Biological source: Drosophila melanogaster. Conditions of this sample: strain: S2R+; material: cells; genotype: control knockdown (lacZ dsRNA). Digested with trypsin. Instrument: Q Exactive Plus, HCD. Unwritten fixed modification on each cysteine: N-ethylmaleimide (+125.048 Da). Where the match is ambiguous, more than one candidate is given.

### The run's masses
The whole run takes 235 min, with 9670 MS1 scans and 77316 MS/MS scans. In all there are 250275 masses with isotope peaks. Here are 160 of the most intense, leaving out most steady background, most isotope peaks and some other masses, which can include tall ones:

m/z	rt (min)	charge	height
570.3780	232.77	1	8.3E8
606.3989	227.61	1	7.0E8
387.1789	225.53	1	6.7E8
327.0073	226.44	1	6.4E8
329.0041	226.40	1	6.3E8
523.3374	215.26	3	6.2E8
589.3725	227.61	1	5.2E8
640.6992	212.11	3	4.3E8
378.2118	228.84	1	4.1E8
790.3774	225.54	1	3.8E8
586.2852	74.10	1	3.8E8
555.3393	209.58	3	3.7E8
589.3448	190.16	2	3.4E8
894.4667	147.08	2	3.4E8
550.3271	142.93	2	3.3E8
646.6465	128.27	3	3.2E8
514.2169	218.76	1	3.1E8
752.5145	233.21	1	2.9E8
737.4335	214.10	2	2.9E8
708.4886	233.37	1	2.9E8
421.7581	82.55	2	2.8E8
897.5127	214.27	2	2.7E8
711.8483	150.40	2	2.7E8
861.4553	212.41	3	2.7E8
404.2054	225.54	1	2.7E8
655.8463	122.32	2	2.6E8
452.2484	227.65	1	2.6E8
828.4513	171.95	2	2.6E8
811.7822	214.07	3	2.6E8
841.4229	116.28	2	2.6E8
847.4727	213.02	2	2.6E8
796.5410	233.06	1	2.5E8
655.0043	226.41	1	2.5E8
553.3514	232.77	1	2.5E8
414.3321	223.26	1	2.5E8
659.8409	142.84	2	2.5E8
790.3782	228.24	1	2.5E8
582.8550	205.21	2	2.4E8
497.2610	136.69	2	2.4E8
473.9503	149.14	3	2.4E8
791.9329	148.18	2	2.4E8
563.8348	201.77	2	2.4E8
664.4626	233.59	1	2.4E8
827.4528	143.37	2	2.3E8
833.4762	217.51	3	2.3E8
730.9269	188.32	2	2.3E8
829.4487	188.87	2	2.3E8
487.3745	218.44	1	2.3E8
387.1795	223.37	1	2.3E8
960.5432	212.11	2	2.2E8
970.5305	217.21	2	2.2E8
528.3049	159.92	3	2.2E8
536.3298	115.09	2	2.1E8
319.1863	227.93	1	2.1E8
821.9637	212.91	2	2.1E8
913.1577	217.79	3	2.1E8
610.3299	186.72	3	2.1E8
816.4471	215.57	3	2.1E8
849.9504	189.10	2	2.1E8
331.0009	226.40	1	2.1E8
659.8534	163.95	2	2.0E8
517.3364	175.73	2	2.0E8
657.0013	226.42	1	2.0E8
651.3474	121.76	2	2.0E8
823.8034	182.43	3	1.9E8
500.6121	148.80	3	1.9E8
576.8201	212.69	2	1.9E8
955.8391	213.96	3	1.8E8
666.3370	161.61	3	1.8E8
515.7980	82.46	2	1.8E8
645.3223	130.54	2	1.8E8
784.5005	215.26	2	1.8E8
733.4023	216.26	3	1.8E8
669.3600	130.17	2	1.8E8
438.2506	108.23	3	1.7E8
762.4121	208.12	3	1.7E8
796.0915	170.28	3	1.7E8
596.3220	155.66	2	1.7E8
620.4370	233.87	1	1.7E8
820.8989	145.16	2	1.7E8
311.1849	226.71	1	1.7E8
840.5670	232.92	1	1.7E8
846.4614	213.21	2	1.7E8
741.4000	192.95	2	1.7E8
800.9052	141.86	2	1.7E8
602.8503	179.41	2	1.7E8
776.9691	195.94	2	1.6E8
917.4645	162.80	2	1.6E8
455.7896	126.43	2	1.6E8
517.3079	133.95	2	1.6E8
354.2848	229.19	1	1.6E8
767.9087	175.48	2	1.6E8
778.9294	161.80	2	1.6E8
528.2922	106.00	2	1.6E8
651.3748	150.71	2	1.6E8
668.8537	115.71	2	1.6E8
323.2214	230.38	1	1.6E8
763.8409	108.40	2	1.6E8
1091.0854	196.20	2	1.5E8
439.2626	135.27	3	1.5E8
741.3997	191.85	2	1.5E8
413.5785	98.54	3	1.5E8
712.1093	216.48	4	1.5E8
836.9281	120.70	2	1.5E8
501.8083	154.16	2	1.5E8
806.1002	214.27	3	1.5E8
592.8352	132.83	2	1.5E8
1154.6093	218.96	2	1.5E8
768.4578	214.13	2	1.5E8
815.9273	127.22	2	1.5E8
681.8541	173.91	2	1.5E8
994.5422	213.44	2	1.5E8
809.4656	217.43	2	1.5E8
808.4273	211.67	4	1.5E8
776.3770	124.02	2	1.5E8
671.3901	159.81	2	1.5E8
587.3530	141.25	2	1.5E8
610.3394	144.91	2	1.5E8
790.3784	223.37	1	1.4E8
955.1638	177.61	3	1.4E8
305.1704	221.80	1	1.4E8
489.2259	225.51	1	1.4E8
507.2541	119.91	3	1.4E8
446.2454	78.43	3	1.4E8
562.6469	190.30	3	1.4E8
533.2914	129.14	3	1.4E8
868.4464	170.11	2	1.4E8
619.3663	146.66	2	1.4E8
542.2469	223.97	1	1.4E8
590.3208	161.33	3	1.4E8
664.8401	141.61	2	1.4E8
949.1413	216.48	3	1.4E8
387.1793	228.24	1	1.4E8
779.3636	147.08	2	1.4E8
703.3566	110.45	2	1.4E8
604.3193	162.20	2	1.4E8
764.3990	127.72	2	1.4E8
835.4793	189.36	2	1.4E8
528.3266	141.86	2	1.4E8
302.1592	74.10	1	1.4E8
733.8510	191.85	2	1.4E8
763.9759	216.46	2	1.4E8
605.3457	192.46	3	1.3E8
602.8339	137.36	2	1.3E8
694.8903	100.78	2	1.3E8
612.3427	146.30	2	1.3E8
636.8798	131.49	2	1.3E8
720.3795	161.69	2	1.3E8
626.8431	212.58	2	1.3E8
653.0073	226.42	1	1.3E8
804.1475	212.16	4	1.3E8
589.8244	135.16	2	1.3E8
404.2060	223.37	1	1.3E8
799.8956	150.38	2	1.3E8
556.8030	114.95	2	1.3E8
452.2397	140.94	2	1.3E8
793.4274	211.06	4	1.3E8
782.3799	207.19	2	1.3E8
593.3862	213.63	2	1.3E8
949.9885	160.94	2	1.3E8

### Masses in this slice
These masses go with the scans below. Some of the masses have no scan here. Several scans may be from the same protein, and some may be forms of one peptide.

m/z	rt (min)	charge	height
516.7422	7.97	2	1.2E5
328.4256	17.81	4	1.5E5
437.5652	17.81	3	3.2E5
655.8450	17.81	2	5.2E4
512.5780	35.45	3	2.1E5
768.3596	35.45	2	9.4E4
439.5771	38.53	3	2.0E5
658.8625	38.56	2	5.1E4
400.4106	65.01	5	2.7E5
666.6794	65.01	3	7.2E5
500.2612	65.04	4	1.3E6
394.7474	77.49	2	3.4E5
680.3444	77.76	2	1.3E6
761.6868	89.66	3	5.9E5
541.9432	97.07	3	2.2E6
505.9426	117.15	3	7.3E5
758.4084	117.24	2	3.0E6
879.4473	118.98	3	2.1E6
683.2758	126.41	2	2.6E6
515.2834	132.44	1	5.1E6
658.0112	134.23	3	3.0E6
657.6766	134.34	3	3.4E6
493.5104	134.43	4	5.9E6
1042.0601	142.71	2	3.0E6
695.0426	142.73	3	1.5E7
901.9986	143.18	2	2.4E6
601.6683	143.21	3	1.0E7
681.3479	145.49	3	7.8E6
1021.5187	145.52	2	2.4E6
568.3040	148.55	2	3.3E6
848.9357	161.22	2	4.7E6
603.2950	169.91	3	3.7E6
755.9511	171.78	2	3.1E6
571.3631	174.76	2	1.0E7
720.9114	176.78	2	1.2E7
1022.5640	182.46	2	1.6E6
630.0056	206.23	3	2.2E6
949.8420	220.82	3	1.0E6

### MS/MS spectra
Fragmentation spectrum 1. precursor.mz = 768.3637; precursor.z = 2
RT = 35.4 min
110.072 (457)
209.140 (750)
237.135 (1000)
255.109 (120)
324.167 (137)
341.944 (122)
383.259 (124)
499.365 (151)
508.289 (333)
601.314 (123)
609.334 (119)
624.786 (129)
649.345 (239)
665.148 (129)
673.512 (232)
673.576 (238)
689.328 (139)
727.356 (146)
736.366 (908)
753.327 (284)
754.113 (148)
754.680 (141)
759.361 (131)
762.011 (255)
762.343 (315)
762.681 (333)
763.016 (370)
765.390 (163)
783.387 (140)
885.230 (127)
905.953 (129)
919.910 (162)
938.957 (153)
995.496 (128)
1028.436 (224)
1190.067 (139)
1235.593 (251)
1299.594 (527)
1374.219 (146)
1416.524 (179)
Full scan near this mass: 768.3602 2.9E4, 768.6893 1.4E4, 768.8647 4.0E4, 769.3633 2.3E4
Best hit: HVSAITSSPGGM[Oxidation]M[Oxidation]TK [highly likely]
From: FI02109p (lincRNA.1023, Q9VWC7)
Peaks accounted for: immonium H (110.072) | a2 (209.140) | b2 (237.135) | b3 (324.167) | b5 (508.289) | b6 (609.334) | y7-CH4SO (689.328) | precursor-CH4SO²⁺ (736.366) | y7 (753.327) | precursor-H2O²⁺ (759.361) | b8-H2O (765.390) | y10 (1028.436) | y13-CH4SO (1235.593) | y13 (1299.594)

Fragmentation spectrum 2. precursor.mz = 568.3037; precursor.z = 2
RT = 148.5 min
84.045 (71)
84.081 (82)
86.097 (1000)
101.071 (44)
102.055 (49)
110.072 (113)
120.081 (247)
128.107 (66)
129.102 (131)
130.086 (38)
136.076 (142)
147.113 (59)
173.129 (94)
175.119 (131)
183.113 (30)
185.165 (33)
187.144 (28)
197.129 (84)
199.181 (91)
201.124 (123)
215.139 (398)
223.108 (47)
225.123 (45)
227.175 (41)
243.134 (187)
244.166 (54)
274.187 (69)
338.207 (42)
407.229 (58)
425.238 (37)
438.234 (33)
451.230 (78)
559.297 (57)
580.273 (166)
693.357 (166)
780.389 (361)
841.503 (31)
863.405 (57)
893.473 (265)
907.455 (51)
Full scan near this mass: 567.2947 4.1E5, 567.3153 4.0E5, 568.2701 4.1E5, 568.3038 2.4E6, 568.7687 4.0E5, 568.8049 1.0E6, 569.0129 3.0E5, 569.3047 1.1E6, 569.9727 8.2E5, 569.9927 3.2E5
Best hit: EILSLEFER [almost certain]
From: Calcium uptake protein 1 homolog, mitochondrial (MICU1, A2VEI2)
Peaks accounted for: immonium E-H2O (84.045) | immonium L/I (86.097) | a1 (102.055) | immonium F (120.081) | internal LS-CO (173.129) | y1 (175.119) | internal LS-H2O (183.113) | internal IL-CO (199.181) | internal LS (201.124) | a2 (215.139) | b2-H2O (225.123) | internal IL (227.175) | b2 (243.134) | b3-H2O (338.207) | b4-H2O (425.238) | y7-H2O²⁺ (438.234) | y3 (451.230) | precursor-H2O²⁺ (559.297) | y4 (580.273) | y5 (693.357) | y6 (780.389) | y7 (893.473)

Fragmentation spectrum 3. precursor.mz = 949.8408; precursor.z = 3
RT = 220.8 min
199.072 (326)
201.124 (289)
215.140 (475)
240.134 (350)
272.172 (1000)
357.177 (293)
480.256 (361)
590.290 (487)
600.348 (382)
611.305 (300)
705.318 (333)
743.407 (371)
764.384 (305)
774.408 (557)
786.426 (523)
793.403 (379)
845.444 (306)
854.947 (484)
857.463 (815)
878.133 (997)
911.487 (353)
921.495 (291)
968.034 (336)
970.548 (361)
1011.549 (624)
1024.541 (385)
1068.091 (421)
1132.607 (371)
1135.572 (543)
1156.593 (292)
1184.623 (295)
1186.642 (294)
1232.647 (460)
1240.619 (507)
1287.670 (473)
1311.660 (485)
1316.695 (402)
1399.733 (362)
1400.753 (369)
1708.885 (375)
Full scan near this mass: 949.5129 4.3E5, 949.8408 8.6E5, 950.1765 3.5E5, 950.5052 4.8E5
Best hit: unassigned

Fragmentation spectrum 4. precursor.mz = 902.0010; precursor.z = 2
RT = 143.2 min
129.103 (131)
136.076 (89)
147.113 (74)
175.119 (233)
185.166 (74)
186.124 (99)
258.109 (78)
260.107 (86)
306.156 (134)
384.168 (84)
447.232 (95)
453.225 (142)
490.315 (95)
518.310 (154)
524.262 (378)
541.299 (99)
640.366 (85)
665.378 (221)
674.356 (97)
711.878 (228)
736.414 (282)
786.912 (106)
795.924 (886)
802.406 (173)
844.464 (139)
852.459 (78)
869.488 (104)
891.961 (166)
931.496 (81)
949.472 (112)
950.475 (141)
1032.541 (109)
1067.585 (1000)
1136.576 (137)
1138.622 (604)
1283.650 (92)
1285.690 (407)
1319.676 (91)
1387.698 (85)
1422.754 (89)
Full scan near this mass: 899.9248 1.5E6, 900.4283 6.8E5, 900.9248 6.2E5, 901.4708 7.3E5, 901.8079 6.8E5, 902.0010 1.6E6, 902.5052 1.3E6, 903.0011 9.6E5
Best hit: VLPAHFAPTPGNLELAR [almost certain]
From: FI02109p (lincRNA.1023, Q9VWC7)
Peaks accounted for: y1 (175.119) | a2 (185.166) | internal PAH (306.156) | internal PAHF (453.225) | a5 (490.315) | b5 (518.310) | internal PAHFA (524.262) | b6 (665.378) | y13²⁺ (711.878) | b7 (736.414) | y15-H2O²⁺ (786.912) | y15²⁺ (795.924) | y16²⁺ (852.459) | y8 (869.488) | y10 (1067.585) | y11 (1138.622) | y12 (1285.690) | y13 (1422.754)

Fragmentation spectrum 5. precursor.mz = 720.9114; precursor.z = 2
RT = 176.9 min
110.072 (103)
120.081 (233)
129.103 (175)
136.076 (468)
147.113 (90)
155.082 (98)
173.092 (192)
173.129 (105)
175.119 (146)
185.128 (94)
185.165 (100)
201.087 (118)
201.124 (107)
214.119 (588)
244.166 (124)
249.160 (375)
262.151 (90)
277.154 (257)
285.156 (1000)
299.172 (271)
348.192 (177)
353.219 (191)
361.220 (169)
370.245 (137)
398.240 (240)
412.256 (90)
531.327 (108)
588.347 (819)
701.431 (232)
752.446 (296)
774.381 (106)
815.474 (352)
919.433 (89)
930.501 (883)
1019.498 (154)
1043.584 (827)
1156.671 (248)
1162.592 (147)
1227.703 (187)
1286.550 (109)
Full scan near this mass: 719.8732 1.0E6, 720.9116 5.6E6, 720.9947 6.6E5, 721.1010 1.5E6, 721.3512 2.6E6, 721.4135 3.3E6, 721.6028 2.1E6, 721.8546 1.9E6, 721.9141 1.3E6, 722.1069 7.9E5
Best hit: VNALLDNIGGIVSR [almost certain]
From: FI02109p (lincRNA.1023, Q9VWC7)
Peaks accounted for: y1 (175.119) | internal AL (185.128) | b2 (214.119) | y2 (262.151) | b3 (285.156) | internal NAL (299.172) | y3 (361.220) | a4 (370.245) | b4 (398.240) | internal NALL (412.256) | y5 (531.327) | y6 (588.347) | y7 (701.431) | y8 (815.474) | y9 (930.501) | y10 (1043.584) | y11 (1156.671) | y12 (1227.703)

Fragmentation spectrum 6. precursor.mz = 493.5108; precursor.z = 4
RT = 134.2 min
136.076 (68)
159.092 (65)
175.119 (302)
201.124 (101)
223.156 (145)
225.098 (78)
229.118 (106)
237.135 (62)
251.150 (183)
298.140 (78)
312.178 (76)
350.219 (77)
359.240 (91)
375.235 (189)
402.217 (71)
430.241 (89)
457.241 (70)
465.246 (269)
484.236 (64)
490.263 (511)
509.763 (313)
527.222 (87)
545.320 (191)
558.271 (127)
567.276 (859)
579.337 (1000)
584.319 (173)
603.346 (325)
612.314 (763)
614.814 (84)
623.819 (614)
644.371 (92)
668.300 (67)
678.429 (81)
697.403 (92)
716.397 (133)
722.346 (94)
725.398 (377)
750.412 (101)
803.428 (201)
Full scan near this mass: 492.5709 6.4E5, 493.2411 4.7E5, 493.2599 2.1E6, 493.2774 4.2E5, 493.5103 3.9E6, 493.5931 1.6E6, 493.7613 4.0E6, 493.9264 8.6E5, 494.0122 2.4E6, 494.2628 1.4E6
Best hit: HIVDFLLDSQSHPGLHR [almost certain]
From: FI02109p (lincRNA.1023, Q9VWC7)
Peaks accounted for: y1 (175.119) | internal LD-CO (201.124) | a2 (223.156) | internal SH (225.098) | internal LD (229.118) | b2 (251.150) | y2 (312.178) | b3 (350.219) | y7²⁺ (402.217) | y8-H2O²⁺ (457.241) | b4 (465.246) | y9²⁺ (509.763) | y10-H2O²⁺ (558.271) | y10²⁺ (567.276) | y5 (579.337) | a5 (584.319) | b5 (612.314) | y11-H2O²⁺ (614.814) | y11²⁺ (623.819) | a6 (697.403) | y6 (716.397) | b6 (725.398) | y7 (803.428)

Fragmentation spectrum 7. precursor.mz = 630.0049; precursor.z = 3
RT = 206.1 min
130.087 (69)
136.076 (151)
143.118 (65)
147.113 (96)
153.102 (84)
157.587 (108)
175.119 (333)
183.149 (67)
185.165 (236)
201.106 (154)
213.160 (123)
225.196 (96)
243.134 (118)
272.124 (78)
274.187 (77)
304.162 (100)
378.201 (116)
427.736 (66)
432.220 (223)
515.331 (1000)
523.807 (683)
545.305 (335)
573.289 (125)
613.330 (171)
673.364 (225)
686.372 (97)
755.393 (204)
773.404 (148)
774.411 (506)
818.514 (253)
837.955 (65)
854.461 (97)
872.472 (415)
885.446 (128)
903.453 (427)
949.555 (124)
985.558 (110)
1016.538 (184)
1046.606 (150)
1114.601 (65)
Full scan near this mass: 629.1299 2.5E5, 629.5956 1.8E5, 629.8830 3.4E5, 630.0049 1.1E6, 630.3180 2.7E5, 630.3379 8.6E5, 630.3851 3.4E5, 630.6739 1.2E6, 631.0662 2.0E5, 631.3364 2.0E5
Best hit: KSEDLISVLETQLQER [almost certain]
From: FI02109p (lincRNA.1023, Q9VWC7)
Peaks accounted for: y1 (175.119) | internal VL-CO (185.165) | internal VL (213.160) | internal LE (243.134) | y2 (304.162) | b7-H2O²⁺ (378.201) | b8-H2O²⁺ (427.736) | y3 (432.220) | y4 (545.305) | b5 (573.289) | y5 (673.364) | b6 (686.372) | b7-H2O (755.393) | b7 (773.404) | y6 (774.411) | b8-H2O (854.461) | b8 (872.472) | y7-H2O (885.446) | y7 (903.453) | b9 (985.558) | y8 (1016.538) | b10 (1114.601)

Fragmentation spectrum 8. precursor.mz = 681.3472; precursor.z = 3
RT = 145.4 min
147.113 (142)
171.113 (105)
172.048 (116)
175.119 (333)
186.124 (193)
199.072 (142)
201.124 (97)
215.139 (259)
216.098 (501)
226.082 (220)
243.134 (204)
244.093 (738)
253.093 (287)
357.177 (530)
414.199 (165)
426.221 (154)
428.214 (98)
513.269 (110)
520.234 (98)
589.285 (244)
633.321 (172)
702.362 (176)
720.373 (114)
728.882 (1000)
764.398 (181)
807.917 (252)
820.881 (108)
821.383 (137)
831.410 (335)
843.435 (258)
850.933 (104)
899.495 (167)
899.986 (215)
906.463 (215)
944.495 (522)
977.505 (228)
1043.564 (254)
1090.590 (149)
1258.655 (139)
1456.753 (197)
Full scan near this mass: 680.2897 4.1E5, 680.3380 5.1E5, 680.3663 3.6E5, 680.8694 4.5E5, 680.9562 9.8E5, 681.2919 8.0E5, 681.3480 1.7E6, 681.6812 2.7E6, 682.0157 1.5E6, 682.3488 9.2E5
Best hit: NELASAPTSQVIELYNHR [almost certain]
From: FI02109p (lincRNA.1023, Q9VWC7)
Peaks accounted for: y1 (175.119) | internal EL-CO (215.139) | a2 (216.098) | b2-H2O (226.082) | internal EL (243.134) | b2 (244.093) | b3 (357.177) | internal PTSQ (414.199) | y3 (426.221) | b4 (428.214) | internal PTSQV (513.269) | y4 (589.285) | y5 (702.362) | y12-NH3²⁺ (720.373) | y12²⁺ (728.882) | y13²⁺ (764.398) | y14²⁺ (807.917) | y6 (831.410) | y15²⁺ (843.435) | y7 (944.495) | y8 (1043.564) | y10 (1258.655) | y12 (1456.753)

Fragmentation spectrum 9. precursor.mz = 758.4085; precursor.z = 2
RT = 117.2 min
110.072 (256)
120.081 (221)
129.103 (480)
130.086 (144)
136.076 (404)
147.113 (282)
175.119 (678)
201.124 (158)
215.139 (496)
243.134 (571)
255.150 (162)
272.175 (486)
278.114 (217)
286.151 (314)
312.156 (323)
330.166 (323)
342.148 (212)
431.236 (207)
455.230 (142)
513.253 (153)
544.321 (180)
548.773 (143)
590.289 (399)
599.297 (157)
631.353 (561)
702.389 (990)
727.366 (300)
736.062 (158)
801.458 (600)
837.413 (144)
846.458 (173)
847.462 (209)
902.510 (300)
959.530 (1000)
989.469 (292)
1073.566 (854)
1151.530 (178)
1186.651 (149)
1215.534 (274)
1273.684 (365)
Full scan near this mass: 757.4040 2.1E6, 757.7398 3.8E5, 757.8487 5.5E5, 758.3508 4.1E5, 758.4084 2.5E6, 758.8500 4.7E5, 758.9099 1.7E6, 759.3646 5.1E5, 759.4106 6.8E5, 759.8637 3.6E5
Best hit: IESLNGTVASLQQR [almost certain]
From: FI02109p (lincRNA.1023, Q9VWC7)
Peaks accounted for: y1 (175.119) | internal SL (201.124) | a2 (215.139) | b2 (243.134) | y2-NH3 (286.151) | b3-H2O (312.156) | b3 (330.166) | y3 (431.236) | y4 (544.321) | y5 (631.353) | y6 (702.389) | y7 (801.458) | y8 (902.510) | y9 (959.530) | y10 (1073.566) | y11 (1186.651) | y12 (1273.684)

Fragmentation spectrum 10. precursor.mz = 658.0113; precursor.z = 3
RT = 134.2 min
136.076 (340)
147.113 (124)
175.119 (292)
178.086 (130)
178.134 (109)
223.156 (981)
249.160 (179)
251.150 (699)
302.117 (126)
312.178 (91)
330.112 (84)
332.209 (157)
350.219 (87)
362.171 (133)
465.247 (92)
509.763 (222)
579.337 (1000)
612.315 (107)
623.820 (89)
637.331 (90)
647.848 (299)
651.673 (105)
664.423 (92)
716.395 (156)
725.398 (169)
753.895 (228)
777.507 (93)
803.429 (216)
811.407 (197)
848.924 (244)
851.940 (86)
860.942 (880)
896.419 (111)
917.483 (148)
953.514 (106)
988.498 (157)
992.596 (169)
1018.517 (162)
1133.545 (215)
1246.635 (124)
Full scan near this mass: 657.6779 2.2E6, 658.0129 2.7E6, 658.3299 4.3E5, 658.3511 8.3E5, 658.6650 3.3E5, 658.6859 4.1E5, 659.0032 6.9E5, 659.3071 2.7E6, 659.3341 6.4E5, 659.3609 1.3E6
Best hit: HIVDFLLDSQSHPGLHR selected as M+1 [almost certain]
From: FI02109p (lincRNA.1023, Q9VWC7)
Peaks accounted for: y1 (175.119) | a2 (223.156) | b2 (251.150) | y2 (312.178) | b3-H2O (332.209) | b3 (350.219) | internal VDF (362.171) | b4 (465.247) | y9²⁺ (509.763) | y5 (579.337) | b5 (612.315) | y11²⁺ (623.820) | precursor-H2O³⁺ (651.673) | y6 (716.395) | b6 (725.398) | y13²⁺ (753.895) | y7 (803.429) | y14²⁺ (811.407) | y15-H2O²⁺ (851.940) | y15²⁺ (860.942) | y16²⁺ (917.483) | b8 (953.514) | y9 (1018.517) | y10 (1133.545) | y11 (1246.635)

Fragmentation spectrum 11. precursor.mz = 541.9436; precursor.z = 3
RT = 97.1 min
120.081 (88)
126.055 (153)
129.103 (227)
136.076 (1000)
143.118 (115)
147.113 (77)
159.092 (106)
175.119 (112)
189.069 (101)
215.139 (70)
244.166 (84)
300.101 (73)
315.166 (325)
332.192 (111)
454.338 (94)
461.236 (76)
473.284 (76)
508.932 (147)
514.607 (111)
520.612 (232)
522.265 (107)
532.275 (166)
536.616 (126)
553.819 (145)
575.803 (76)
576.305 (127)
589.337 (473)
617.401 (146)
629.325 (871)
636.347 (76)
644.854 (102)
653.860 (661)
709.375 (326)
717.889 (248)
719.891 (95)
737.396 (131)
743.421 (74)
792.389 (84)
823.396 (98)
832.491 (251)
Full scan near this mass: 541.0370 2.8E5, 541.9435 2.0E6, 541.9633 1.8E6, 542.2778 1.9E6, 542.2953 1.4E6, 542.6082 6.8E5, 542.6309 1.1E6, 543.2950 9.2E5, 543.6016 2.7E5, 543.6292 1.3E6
Best hit: AAVAEMIANDPSHVAK [about even]
From: FI02109p (lincRNA.1023, Q9VWC7), if the peptide is right
Peaks accounted for: y1-H2O (129.103) | y1 (147.113)
Probably co-isolated: KIVLYTNYPAEGQK (3+, m/z 541.96): y3 (332.192) | b4 (454.338) | y4 (461.236) | y5 (532.275) | b5 (617.401) | y6 (629.325) | y7 (792.389) | b7 (832.491)

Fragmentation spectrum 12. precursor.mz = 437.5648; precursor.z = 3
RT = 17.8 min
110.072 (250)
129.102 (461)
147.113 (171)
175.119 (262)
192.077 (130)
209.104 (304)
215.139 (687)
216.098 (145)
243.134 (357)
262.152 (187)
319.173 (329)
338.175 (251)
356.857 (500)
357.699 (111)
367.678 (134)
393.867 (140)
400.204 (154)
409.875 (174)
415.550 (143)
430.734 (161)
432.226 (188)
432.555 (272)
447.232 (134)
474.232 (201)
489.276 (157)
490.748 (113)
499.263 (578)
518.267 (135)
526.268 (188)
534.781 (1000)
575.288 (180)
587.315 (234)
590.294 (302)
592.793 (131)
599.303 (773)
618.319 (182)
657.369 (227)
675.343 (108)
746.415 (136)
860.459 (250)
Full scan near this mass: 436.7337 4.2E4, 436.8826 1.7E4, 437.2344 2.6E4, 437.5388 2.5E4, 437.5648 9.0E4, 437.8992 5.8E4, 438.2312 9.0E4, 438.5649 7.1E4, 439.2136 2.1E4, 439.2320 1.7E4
Best hit: LEAHNKENISR [almost certain]
From: FI02109p (lincRNA.1023, Q9VWC7)
Peaks accounted for: immonium H (110.072) | y1 (175.119) | internal AH (209.104) | a2 (215.139) | b2 (243.134) | y2 (262.152) | y9³⁺ (356.857) | y7²⁺ (430.734) | y4 (489.276) | y8-NH3²⁺ (490.748) | y8²⁺ (499.263) | y9-NH3²⁺ (526.268) | y9²⁺ (534.781) | y10-H2O²⁺ (590.294) | y10²⁺ (599.303) | y5 (618.319) | y6 (746.415) | y7 (860.459)

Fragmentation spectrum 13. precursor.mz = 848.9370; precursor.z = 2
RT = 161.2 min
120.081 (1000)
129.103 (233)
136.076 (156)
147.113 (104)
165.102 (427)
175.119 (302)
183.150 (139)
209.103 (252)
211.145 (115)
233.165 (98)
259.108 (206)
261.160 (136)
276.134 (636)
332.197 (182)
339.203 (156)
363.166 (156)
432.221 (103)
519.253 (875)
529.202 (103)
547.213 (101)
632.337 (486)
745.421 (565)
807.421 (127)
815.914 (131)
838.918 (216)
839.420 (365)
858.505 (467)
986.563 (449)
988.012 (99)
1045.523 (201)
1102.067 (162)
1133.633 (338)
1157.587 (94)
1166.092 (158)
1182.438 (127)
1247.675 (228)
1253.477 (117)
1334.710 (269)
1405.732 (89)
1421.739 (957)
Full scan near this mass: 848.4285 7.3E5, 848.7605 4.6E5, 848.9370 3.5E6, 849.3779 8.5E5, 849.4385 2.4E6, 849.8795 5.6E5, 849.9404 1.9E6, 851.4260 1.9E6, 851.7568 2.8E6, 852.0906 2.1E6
Best hit: FQSSNFQLLISQER [almost certain]
From: FI02109p (lincRNA.1023, Q9VWC7)
Peaks accounted for: immonium F (120.081) | y1 (175.119) | b2-NH3 (259.108) | b2 (276.134) | b3 (363.166) | y3 (432.221) | y4 (519.253) | b5-NH3 (547.213) | y5 (632.337) | y6 (745.421) | y7 (858.505) | y8 (986.563) | y9 (1133.633) | y10 (1247.675) | y11 (1334.710) | y12 (1421.739)

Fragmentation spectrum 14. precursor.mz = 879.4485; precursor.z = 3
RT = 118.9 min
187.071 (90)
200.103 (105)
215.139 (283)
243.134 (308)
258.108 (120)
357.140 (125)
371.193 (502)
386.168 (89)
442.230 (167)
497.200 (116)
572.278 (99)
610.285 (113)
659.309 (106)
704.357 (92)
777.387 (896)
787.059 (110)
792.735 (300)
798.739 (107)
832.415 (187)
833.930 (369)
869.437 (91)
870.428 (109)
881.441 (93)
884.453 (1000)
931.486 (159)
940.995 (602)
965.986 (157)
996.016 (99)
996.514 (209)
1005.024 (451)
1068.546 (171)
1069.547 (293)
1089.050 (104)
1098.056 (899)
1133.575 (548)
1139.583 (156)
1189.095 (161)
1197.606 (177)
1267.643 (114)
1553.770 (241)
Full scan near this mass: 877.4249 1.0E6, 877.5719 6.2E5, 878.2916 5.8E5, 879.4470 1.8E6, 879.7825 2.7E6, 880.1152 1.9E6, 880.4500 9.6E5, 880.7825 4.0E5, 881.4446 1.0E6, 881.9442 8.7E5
Best hit: LEQAGEQLTIGTQQAHVQSAELER [almost certain]
From: FI02109p (lincRNA.1023, Q9VWC7)
Peaks accounted for: internal GE (187.071) | internal QA (200.103) | a2 (215.139) | b2 (243.134) | internal EQ (258.108) | b3 (371.193) | internal EQAG (386.168) | b4 (442.230) | b6-H2O (610.285) | y6 (704.357) | y14²⁺ (777.387) | y22³⁺ (798.739) | y7 (832.415) | y15²⁺ (833.930) | b8 (869.437) | y16²⁺ (884.453) | y8 (931.486) | y17²⁺ (940.995) | y18-H2O²⁺ (996.016) | y18-NH3²⁺ (996.514) | y18²⁺ (1005.024) | y9 (1068.546) | y19²⁺ (1069.547) | y20-H2O²⁺ (1089.050) | y20²⁺ (1098.056) | y21²⁺ (1133.575) | y10 (1139.583) | y22-NH3²⁺ (1189.095) | y22²⁺ (1197.606) | y11 (1267.643) | y14 (1553.770)

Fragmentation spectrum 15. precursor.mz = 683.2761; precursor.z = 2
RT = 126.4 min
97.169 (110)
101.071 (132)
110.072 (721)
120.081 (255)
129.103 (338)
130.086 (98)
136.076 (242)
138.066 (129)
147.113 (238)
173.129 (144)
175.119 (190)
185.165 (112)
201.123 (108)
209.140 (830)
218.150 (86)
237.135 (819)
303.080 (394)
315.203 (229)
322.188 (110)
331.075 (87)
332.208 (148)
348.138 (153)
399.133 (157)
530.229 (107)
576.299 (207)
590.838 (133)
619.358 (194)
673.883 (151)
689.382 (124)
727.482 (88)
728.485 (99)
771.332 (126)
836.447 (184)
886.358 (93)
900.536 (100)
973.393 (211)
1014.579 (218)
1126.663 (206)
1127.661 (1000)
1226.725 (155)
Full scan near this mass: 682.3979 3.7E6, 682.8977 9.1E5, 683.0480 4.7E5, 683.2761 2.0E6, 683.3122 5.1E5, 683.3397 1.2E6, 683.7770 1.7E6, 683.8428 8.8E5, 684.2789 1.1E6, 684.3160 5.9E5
Best hit: no reliable match

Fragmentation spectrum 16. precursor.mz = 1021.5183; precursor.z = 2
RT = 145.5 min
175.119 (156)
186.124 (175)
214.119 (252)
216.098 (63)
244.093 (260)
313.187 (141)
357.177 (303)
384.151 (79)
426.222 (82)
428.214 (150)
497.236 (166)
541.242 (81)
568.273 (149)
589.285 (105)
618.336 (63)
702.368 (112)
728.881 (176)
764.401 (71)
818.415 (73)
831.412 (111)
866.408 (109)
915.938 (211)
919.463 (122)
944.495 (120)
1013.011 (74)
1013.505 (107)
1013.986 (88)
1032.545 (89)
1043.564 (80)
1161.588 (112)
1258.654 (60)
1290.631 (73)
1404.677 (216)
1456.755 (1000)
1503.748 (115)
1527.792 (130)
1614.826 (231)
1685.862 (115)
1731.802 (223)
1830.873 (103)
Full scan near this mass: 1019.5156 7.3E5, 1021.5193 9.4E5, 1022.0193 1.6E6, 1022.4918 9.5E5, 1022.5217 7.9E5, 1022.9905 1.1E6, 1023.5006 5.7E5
The same neutral mass as scan 8, in a different charge state and at about the same time. Shared peaks include that scan's y5, y6, y7, y8, y10, y12, y12²⁺ and y13²⁺.
Best hit: NELASAPTSQVIELYNHR [almost certain]
From: FI02109p (lincRNA.1023, Q9VWC7)
Peaks accounted for: y1 (175.119) | a2 (216.098) | b2 (244.093) | b3 (357.177) | y3 (426.222) | b4 (428.214) | b5-H2O (497.236) | b6-H2O (568.273) | y4 (589.285) | y5 (702.368) | y12²⁺ (728.881) | y13²⁺ (764.401) | y6 (831.412) | y7 (944.495) | precursor-NH3²⁺ (1013.011) | precursor-NH3²⁺ iso1 (1013.505) | y8 (1043.564) | y10 (1258.654) | y12 (1456.755) | y13 (1527.792) | y14 (1614.826) | y15 (1685.862)

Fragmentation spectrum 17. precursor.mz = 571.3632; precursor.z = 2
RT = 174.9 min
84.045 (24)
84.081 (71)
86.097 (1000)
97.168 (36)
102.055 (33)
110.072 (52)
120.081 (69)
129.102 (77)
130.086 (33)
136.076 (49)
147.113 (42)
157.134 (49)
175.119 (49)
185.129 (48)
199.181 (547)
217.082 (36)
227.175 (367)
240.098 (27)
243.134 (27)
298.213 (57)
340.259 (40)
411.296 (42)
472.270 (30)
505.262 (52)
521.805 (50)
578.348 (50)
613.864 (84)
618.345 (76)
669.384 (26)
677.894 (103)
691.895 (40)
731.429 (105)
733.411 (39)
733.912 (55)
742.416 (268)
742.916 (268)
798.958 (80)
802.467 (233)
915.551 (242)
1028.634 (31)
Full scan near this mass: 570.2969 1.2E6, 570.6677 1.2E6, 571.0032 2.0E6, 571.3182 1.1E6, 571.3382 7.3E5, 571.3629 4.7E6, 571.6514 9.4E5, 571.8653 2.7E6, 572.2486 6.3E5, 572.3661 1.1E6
Best hit: LLIALLQETK [almost certain]
From: FI02109p (lincRNA.1023, Q9VWC7)
Peaks accounted for: immonium E-H2O (84.045) | immonium K-NH3 (84.081) | immonium L/I (86.097) | immonium E (102.055) | y1-H2O (129.102) | y1-NH3 (130.086) | y1 (147.113) | internal IA-CO (157.134) | internal IA (185.129) | a2 (199.181) | b2 (227.175) | internal LIA (298.213) | b3 (340.259) | b4 (411.296) | y4 (505.262) | y5 (618.345) | y6 (731.429) | y7 (802.467) | y8 (915.551) | y9 (1028.634)

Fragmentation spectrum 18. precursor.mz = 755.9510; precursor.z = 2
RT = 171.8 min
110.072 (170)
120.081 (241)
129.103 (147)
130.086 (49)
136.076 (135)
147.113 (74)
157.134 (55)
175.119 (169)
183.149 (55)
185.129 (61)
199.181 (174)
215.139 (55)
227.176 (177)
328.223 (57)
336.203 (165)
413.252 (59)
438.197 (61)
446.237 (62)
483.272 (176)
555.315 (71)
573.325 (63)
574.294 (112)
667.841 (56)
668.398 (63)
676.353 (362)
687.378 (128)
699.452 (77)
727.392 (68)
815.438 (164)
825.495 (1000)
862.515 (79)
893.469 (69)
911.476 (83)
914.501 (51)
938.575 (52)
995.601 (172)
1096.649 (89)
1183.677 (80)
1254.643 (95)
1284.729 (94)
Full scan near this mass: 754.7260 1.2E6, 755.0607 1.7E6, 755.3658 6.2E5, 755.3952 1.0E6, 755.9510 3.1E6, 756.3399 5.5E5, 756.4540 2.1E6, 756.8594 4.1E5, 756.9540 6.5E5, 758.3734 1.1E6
Best hit: LLTSTGLPGLAAQIR [almost certain]
From: Protein held out wings (how, O01367)
Peaks accounted for: internal LA-CO (157.134) | y1 (175.119) | internal LA (185.129) | a2 (199.181) | internal LT (215.139) | b2 (227.176) | b3 (328.223) | y8²⁺ (413.252) | b6-H2O (555.315) | b6 (573.325) | b7-H2O (668.398) | y8 (825.495) | y9 (938.575) | y10 (995.601) | y11 (1096.649) | y12 (1183.677) | y13 (1284.729)
Probably co-isolated: VVHFPFPSPPDQVQLQAAER (3+, m/z 754.73): b3 (336.203) | y4 (446.237) | b4 (483.272) | y5 (574.294) | y6 (687.378) | b6 (727.392) | y7 (815.438) | b8 (911.476) | y8 (914.501) | y11 (1254.643)

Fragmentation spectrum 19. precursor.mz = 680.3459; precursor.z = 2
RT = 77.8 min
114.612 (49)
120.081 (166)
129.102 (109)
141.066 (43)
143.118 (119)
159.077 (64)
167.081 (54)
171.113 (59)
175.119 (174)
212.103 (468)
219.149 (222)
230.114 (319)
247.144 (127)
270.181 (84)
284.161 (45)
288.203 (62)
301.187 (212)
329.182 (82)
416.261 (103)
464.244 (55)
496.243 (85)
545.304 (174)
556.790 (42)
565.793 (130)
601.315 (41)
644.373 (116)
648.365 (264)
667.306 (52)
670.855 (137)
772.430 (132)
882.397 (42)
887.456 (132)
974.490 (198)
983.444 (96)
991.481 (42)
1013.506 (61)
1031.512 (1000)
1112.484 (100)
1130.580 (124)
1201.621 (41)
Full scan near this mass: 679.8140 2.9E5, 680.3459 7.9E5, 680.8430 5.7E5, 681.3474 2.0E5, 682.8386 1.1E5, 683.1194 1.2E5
Best hit: ASAVGSDQVEQLR [almost certain]
From: FI02109p (lincRNA.1023, Q9VWC7)
Peaks accounted for: b2-H2O (141.066) | internal AV-CO (143.118) | b2 (159.077) | internal AV (171.113) | y1 (175.119) | b3-H2O (212.103) | b3 (230.114) | y2 (288.203) | a4 (301.187) | b4 (329.182) | y3 (416.261) | y4 (545.304) | y10-H2O²⁺ (556.790) | y10²⁺ (565.793) | y11²⁺ (601.315) | y5 (644.373) | y6 (772.430) | y7 (887.456) | y8 (974.490) | y9-H2O (1013.506) | y9 (1031.512) | y10 (1130.580) | y11 (1201.621)

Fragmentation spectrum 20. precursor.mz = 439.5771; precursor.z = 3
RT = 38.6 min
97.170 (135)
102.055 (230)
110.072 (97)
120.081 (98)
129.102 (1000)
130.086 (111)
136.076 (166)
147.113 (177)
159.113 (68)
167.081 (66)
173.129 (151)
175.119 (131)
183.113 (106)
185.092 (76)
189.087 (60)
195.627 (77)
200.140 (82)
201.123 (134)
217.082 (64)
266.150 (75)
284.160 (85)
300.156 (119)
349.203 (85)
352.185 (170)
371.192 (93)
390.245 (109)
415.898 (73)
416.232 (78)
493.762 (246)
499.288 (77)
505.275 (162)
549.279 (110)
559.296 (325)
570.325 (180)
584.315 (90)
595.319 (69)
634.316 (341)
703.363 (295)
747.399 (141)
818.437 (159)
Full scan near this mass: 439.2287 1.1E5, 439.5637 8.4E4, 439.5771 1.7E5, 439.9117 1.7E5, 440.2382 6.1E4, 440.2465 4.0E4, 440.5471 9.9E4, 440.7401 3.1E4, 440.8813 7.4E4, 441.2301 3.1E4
Best hit: AKADIAIEDSKR [almost certain]
From: Zinc transporter ZIP11 (Zip48C, Q8SWW2)
Peaks accounted for: immonium E (102.055) | y1 (175.119) | b2-NH3 (183.113) | b4-NH3²⁺ (185.092) | y3²⁺ (195.627) | b2 (200.140) | internal ADI (300.156) | internal ADIA (371.192) | y3 (390.245) | y11³⁺ (415.898) | y11³⁺ iso1 (416.232) | b5 (499.288) | y4 (505.275) | y10²⁺ (559.296) | b6 (570.325) | y5 (634.316) | y6 (747.399) | y7 (818.437)

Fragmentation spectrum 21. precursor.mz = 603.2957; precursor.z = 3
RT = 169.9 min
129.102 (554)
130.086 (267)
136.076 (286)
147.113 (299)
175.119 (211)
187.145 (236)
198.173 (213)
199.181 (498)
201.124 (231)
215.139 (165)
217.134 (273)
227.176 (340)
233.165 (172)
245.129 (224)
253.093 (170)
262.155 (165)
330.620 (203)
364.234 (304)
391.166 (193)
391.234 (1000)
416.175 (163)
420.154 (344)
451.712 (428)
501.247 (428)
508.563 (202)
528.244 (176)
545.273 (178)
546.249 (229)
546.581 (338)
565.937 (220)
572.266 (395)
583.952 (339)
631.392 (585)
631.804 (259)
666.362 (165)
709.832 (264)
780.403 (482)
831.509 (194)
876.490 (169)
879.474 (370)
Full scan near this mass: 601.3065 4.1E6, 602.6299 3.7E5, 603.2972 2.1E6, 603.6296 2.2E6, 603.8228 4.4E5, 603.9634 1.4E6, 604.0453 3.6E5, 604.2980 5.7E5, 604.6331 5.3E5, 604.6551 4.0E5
Best hit: unknown

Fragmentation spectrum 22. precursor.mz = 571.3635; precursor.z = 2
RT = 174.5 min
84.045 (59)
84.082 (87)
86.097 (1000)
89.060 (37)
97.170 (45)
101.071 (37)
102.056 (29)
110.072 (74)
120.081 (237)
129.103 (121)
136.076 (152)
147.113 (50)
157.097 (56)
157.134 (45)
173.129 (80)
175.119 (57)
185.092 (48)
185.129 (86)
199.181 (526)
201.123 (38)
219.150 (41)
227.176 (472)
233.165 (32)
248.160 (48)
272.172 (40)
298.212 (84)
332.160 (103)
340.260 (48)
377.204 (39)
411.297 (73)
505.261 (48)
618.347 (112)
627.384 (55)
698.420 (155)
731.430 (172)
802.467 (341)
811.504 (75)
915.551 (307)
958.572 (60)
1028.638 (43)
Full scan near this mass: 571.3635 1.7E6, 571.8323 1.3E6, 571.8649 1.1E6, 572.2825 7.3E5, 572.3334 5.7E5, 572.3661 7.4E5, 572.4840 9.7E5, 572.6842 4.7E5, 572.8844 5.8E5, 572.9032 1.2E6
Same precursor as scan 17 and at about the same time. The peaks in common include that scan's b4, y1, y4, y5, y6, y7, y8 and y9.
Best hit: LLIALLQETK [almost certain]
From: FI02109p (lincRNA.1023, Q9VWC7)
Peaks accounted for: immonium E-H2O (84.045) | immonium K-NH3 (84.082) | immonium L/I (86.097) | immonium Q (101.071) | immonium E (102.056) | y1-H2O (129.103) | y1 (147.113) | internal IA-CO (157.134) | internal IA (185.129) | a2 (199.181) | b2 (227.176) | y2 (248.160) | internal LIA (298.212) | b3 (340.260) | y3 (377.204) | b4 (411.297) | y4 (505.261) | y5 (618.347) | y6 (731.430) | y7 (802.467) | y8 (915.551) | y9 (1028.638)

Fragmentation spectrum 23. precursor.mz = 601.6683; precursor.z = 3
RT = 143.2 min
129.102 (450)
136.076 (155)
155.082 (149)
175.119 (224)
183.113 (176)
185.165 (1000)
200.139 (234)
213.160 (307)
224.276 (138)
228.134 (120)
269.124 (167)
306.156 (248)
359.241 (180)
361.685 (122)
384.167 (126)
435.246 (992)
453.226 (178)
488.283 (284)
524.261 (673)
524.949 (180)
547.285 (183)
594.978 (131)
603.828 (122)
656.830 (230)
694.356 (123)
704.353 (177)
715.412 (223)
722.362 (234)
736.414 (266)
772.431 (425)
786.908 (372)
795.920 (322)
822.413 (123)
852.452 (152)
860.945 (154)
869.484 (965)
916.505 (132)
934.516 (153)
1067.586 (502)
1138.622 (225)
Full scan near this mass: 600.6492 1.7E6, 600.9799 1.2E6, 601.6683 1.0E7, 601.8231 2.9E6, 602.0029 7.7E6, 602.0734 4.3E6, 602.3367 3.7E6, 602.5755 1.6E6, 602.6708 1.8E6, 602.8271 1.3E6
The same neutral mass as scan 4, at another charge and at about the same time. The peaks in common include that scan's b7, y1, y8, y10, y11 and y15²⁺.
Best hit: VLPAHFAPTPGNLELAR [almost certain]
From: FI02109p (lincRNA.1023, Q9VWC7)
Peaks accounted for: internal PG (155.082) | y1 (175.119) | a2 (185.165) | internal NL-CO (200.139) | b2 (213.160) | internal NL (228.134) | internal PGN (269.124) | internal PAH (306.156) | y3 (359.241) | y8²⁺ (435.246) | internal PAHF (453.226) | y4 (488.283) | internal PAHFA (524.261) | y6 (715.412) | b7 (736.414) | y7 (772.431) | y15²⁺ (795.920) | y8 (869.484) | b9-H2O (916.505) | b9 (934.516) | y10 (1067.586) | y11 (1138.622)

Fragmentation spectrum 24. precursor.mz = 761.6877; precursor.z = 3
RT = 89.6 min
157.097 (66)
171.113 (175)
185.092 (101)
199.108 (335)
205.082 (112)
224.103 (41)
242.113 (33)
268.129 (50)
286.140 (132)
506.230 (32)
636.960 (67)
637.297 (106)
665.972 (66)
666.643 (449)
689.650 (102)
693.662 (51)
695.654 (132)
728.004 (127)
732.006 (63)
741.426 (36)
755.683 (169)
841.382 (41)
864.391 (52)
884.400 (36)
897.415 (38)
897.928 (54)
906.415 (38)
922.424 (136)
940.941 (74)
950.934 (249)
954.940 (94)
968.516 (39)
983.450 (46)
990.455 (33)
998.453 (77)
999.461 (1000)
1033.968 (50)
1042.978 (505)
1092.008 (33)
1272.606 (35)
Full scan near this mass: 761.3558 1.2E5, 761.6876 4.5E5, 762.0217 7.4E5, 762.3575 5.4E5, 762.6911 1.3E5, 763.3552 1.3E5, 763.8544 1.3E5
Best hit: none found

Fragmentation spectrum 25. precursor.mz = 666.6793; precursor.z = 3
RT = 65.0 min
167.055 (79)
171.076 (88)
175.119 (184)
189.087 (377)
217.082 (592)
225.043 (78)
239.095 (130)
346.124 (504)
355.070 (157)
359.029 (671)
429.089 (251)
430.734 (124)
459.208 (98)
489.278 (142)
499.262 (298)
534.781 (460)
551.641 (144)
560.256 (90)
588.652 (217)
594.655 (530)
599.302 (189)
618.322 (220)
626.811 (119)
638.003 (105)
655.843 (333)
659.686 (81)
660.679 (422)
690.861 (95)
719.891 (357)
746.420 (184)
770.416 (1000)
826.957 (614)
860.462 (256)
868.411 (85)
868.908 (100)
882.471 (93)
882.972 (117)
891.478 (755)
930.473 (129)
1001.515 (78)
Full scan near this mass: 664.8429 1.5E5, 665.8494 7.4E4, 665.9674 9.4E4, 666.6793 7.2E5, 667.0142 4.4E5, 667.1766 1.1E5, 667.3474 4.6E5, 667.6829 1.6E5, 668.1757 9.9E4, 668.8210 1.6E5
Against scan 12, the neutral mass is about 687.34 Da heavier. The peaks in common include scan 12's y4, y5, y6, y7, y7²⁺, y8²⁺, y9²⁺ and y10²⁺. Moved by the same mass: that scan's b2 to 930.473 (b8 here).
Best hit: SEELTKLEAHNKENISR [almost certain]
From: FI02109p (lincRNA.1023, Q9VWC7)
Peaks accounted for: y1 (175.119) | a2 (189.087) | b2 (217.082) | b3 (346.124) | y7²⁺ (430.734) | b4 (459.208) | y4 (489.278) | y8²⁺ (499.262) | y9²⁺ (534.781) | y14³⁺ (551.641) | b5 (560.256) | y15³⁺ (594.655) | y10²⁺ (599.302) | y5 (618.322) | b11²⁺ (626.811) | y11²⁺ (655.843) | precursor-H2O³⁺ (660.679) | b12²⁺ (690.861) | y12²⁺ (719.891) | y6 (746.420) | y13²⁺ (770.416) | y14²⁺ (826.957) | y7 (860.462) | y15-H2O²⁺ (882.471) | y15-NH3²⁺ (882.972) | y15²⁺ (891.478) | b8 (930.473) | b9 (1001.515)

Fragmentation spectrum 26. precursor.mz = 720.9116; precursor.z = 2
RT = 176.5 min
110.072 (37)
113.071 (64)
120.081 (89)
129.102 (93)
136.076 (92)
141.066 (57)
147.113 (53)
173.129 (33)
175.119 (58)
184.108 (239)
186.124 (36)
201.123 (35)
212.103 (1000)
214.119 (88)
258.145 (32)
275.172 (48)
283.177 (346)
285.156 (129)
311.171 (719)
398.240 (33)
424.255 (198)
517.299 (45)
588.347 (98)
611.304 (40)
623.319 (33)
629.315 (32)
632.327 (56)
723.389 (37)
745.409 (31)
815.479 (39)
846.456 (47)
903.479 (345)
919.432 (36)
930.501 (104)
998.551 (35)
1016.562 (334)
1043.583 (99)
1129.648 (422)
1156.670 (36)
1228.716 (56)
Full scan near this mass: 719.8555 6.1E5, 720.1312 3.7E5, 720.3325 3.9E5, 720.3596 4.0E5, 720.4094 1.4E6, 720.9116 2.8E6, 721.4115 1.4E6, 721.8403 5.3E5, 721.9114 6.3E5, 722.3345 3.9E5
Same precursor as scan 5 and at about the same time. The peaks in common include that scan's b3, b4, y1, y6, y8, y9, y10 and y11.
Best hit: VNALLDNIGGIVSR [highly likely]
From: FI02109p (lincRNA.1023, Q9VWC7)
Peaks accounted for: y1 (175.119) | a2 (186.124) | b2 (214.119) | b3 (285.156) | b4 (398.240) | y6 (588.347) | y8 (815.479) | y9 (930.501) | y10 (1043.583) | y11 (1156.670)

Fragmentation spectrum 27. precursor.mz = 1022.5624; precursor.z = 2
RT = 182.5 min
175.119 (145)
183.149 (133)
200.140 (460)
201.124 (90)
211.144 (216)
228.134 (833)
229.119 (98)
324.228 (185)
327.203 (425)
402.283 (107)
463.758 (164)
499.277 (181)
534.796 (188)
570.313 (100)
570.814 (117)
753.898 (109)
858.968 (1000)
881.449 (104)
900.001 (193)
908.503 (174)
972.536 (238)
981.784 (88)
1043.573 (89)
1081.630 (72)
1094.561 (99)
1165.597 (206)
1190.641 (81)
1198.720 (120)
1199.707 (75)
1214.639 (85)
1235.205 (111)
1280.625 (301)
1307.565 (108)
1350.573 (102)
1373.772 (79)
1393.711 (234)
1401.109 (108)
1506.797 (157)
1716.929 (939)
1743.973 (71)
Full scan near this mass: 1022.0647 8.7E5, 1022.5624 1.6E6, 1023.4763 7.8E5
Best hit: none found

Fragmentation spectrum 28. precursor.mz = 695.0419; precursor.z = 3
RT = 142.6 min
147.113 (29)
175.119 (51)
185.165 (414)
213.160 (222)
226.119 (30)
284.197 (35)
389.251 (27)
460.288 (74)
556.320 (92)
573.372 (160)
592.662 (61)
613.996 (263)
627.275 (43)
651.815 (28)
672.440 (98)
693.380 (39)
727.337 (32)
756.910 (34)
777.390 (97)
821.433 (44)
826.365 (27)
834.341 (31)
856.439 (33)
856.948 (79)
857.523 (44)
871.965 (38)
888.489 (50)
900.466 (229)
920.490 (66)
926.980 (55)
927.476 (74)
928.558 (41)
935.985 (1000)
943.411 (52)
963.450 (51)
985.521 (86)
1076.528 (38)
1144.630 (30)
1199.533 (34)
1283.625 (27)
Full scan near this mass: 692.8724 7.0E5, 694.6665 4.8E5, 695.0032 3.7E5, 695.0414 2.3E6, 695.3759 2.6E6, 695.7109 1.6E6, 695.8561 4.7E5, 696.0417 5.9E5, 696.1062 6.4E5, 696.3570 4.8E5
Best hit: LVASAERPDTDAGQVLATLR [almost certain]
From: FI02109p (lincRNA.1023, Q9VWC7)
Peaks accounted for: y1 (175.119) | a2 (185.165) | b2 (213.160) | b3 (284.197) | y3 (389.251) | y4 (460.288) | y5 (573.372) | y6 (672.440) | y14²⁺ (756.910) | y15²⁺ (821.433) | y16²⁺ (856.948) | y8 (857.523) | y17²⁺ (900.466) | y18-H2O²⁺ (926.980) | y18-NH3²⁺ (927.476) | y9 (928.558) | y18²⁺ (935.985) | y19²⁺ (985.521) | y11 (1144.630) | b13 (1283.625)

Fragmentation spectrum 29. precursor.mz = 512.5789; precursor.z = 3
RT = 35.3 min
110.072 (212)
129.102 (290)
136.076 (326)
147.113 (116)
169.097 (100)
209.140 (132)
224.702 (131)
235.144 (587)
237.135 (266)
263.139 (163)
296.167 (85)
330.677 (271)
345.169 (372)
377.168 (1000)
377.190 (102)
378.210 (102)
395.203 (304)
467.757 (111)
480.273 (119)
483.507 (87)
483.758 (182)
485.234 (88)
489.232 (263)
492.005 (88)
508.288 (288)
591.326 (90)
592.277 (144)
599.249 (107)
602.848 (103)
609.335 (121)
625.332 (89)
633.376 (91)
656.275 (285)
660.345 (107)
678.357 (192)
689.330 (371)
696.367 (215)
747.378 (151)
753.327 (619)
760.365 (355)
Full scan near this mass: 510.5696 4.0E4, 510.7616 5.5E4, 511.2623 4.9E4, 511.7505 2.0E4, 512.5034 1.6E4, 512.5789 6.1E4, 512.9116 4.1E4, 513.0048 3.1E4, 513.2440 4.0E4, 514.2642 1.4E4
The same neutral mass as scan 1, in a different charge state and at about the same time. The peaks in common include scan 1's b2, b5, b6 and y7.
Best hit: HVSAITSSPGGM[Oxidation]M[Oxidation]TK [almost certain]
From: FI02109p (lincRNA.1023, Q9VWC7)
Peaks accounted for: immonium H (110.072) | y1-H2O (129.102) | y1 (147.113) | a2 (209.140) | b2 (237.135) | y7-CH4SO²⁺ (345.169) | y7²⁺ (377.168) | b4-H2O (377.190) | b4 (395.203) | b5 (508.288) | b6-H2O (591.326) | y6-CH4SO (592.277) | y5 (599.249) | b6 (609.335) | y6 (656.275) | b7-H2O (678.357) | y7-CH4SO (689.330) | b7 (696.367) | y7 (753.327)

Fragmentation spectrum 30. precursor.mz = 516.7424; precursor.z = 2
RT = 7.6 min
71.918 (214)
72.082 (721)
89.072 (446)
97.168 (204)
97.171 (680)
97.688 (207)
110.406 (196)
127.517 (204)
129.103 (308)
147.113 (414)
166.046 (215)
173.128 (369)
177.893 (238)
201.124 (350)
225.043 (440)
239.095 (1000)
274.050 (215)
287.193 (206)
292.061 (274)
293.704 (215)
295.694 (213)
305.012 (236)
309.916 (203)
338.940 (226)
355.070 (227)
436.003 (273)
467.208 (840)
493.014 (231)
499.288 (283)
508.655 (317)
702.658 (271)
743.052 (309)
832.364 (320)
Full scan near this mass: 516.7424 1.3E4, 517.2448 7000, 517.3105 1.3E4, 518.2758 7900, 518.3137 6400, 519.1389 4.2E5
Best hit: no confident match

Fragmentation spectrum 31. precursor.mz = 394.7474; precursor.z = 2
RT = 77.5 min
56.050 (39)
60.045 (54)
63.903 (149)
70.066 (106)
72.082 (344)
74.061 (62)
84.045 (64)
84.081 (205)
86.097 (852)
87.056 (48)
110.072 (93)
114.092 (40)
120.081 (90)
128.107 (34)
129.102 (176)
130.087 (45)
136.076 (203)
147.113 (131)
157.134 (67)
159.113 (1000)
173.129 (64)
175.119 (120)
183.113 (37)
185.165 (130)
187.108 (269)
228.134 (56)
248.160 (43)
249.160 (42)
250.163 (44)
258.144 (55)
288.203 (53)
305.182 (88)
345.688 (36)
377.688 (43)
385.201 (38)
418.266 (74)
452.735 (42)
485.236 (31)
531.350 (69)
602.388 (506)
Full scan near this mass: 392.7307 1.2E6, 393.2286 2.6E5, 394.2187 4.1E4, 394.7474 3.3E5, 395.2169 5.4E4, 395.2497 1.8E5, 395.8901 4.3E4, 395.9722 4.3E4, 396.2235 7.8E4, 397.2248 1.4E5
Best hit: SVALLGTK [almost certain]
From: FI02109p (lincRNA.1023, Q9VWC7)
Peaks accounted for: a1 (60.045) | immonium V (72.082) | immonium T (74.061) | immonium K-NH3 (84.081) | immonium L/I (86.097) | y1-H2O (129.102) | y1-NH3 (130.087) | y1 (147.113) | a2 (159.113) | b2 (187.108) | y2 (248.160) | b3 (258.144) | y3 (305.182) | y4 (418.266) | y5 (531.350) | y6 (602.388)

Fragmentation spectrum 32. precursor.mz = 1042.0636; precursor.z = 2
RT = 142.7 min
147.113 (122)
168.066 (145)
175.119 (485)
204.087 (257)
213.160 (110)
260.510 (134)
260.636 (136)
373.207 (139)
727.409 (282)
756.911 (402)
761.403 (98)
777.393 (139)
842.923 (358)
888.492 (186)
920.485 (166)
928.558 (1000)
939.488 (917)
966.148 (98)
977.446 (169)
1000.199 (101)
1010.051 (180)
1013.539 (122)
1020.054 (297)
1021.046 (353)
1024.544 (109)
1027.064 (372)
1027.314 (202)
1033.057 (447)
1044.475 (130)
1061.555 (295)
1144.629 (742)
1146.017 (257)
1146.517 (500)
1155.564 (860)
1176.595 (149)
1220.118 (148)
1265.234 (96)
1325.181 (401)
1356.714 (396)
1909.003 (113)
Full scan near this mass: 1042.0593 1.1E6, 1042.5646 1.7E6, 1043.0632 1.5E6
The same neutral mass as scan 28, in a different charge state and at about the same time. Shared peaks include scan 28's b2, y1, y9, y11 and y14²⁺.
Best hit: LVASAERPDTDAGQVLATLR [highly likely]
From: FI02109p (lincRNA.1023, Q9VWC7)
Peaks accounted for: y1 (175.119) | b2 (213.160) | b7 (727.409) | y14²⁺ (756.911) | y9 (928.558) | b9 (939.488) | precursor-H2O²⁺ (1033.057) | y11 (1144.629) | b11 (1155.564) | y13 (1356.714) | b19 (1909.003)

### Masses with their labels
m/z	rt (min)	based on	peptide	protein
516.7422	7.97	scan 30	unknown	-
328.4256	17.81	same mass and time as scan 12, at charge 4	LEAHNKENISR	FI02109p (Q9VWC7)
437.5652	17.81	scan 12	LEAHNKENISR	FI02109p (Q9VWC7)
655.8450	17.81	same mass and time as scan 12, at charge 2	LEAHNKENISR	FI02109p (Q9VWC7)
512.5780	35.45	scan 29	HVSAITSSPGGM[Oxidation]M[Oxidation]TK	FI02109p (Q9VWC7)
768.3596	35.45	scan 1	HVSAITSSPGGM[Oxidation]M[Oxidation]TK	FI02109p (Q9VWC7)
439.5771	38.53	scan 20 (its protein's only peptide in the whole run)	AKADIAIEDSKR	Zip48C (rests on one peptide)
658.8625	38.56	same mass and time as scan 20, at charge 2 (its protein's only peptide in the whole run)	AKADIAIEDSKR	Zip48C (rests on one peptide)
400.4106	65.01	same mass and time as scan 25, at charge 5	SEELTKLEAHNKENISR	FI02109p (Q9VWC7)
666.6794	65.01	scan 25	SEELTKLEAHNKENISR	FI02109p (Q9VWC7)
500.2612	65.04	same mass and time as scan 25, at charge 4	SEELTKLEAHNKENISR	FI02109p (Q9VWC7)
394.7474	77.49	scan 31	SVALLGTK	FI02109p (Q9VWC7)
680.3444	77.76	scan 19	ASAVGSDQVEQLR	FI02109p (Q9VWC7)
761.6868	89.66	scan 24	unknown	-
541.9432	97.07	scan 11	AAVAEMIANDPSHVAK (uncertain)	FI02109p (Q9VWC7), if the peptide is right
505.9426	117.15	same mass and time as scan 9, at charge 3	IESLNGTVASLQQR	FI02109p (Q9VWC7)
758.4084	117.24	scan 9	IESLNGTVASLQQR	FI02109p (Q9VWC7)
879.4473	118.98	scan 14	LEQAGEQLTIGTQQAHVQSAELER	FI02109p (Q9VWC7)
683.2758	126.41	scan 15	unknown	-
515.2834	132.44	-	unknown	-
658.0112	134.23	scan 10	HIVDFLLDSQSHPGLHR selected as M+1	FI02109p (Q9VWC7)
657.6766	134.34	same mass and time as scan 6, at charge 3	HIVDFLLDSQSHPGLHR	FI02109p (Q9VWC7)
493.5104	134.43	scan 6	HIVDFLLDSQSHPGLHR	FI02109p (Q9VWC7)
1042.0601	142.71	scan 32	LVASAERPDTDAGQVLATLR	FI02109p (Q9VWC7)
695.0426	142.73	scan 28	LVASAERPDTDAGQVLATLR	FI02109p (Q9VWC7)
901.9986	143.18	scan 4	VLPAHFAPTPGNLELAR	FI02109p (Q9VWC7)
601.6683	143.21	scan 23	VLPAHFAPTPGNLELAR	FI02109p (Q9VWC7)
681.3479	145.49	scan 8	NELASAPTSQVIELYNHR	FI02109p (Q9VWC7)
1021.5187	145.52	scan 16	NELASAPTSQVIELYNHR	FI02109p (Q9VWC7)
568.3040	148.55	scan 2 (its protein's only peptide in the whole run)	EILSLEFER	MICU1 (rests on one peptide)
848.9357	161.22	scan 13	FQSSNFQLLISQER	FI02109p (Q9VWC7)
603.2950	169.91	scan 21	unknown	-
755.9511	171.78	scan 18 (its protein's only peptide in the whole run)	LLTSTGLPGLAAQIR	how (rests on one peptide)
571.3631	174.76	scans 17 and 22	LLIALLQETK	FI02109p (Q9VWC7)
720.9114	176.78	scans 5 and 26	VNALLDNIGGIVSR	FI02109p (Q9VWC7)
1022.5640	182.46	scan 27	unknown	-
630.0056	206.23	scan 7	KSEDLISVLETQLQER	FI02109p (Q9VWC7)
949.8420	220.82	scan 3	unknown	-

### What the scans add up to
- Scans 1, 4, 5, 6, 7, 8, 9, 10, 12, 13, 14, 16, 17, 19, 22, 23, 25, 26, 28, 29, 31 and 32: 15 peptides of FI02109p (lincRNA.1023, Q9VWC7). These scans cover residues 62-86, 293-309, 426-455, 564-591, 612-695, 760-776 and 821-836 of its 870 residues. Scan 11 may belong here too.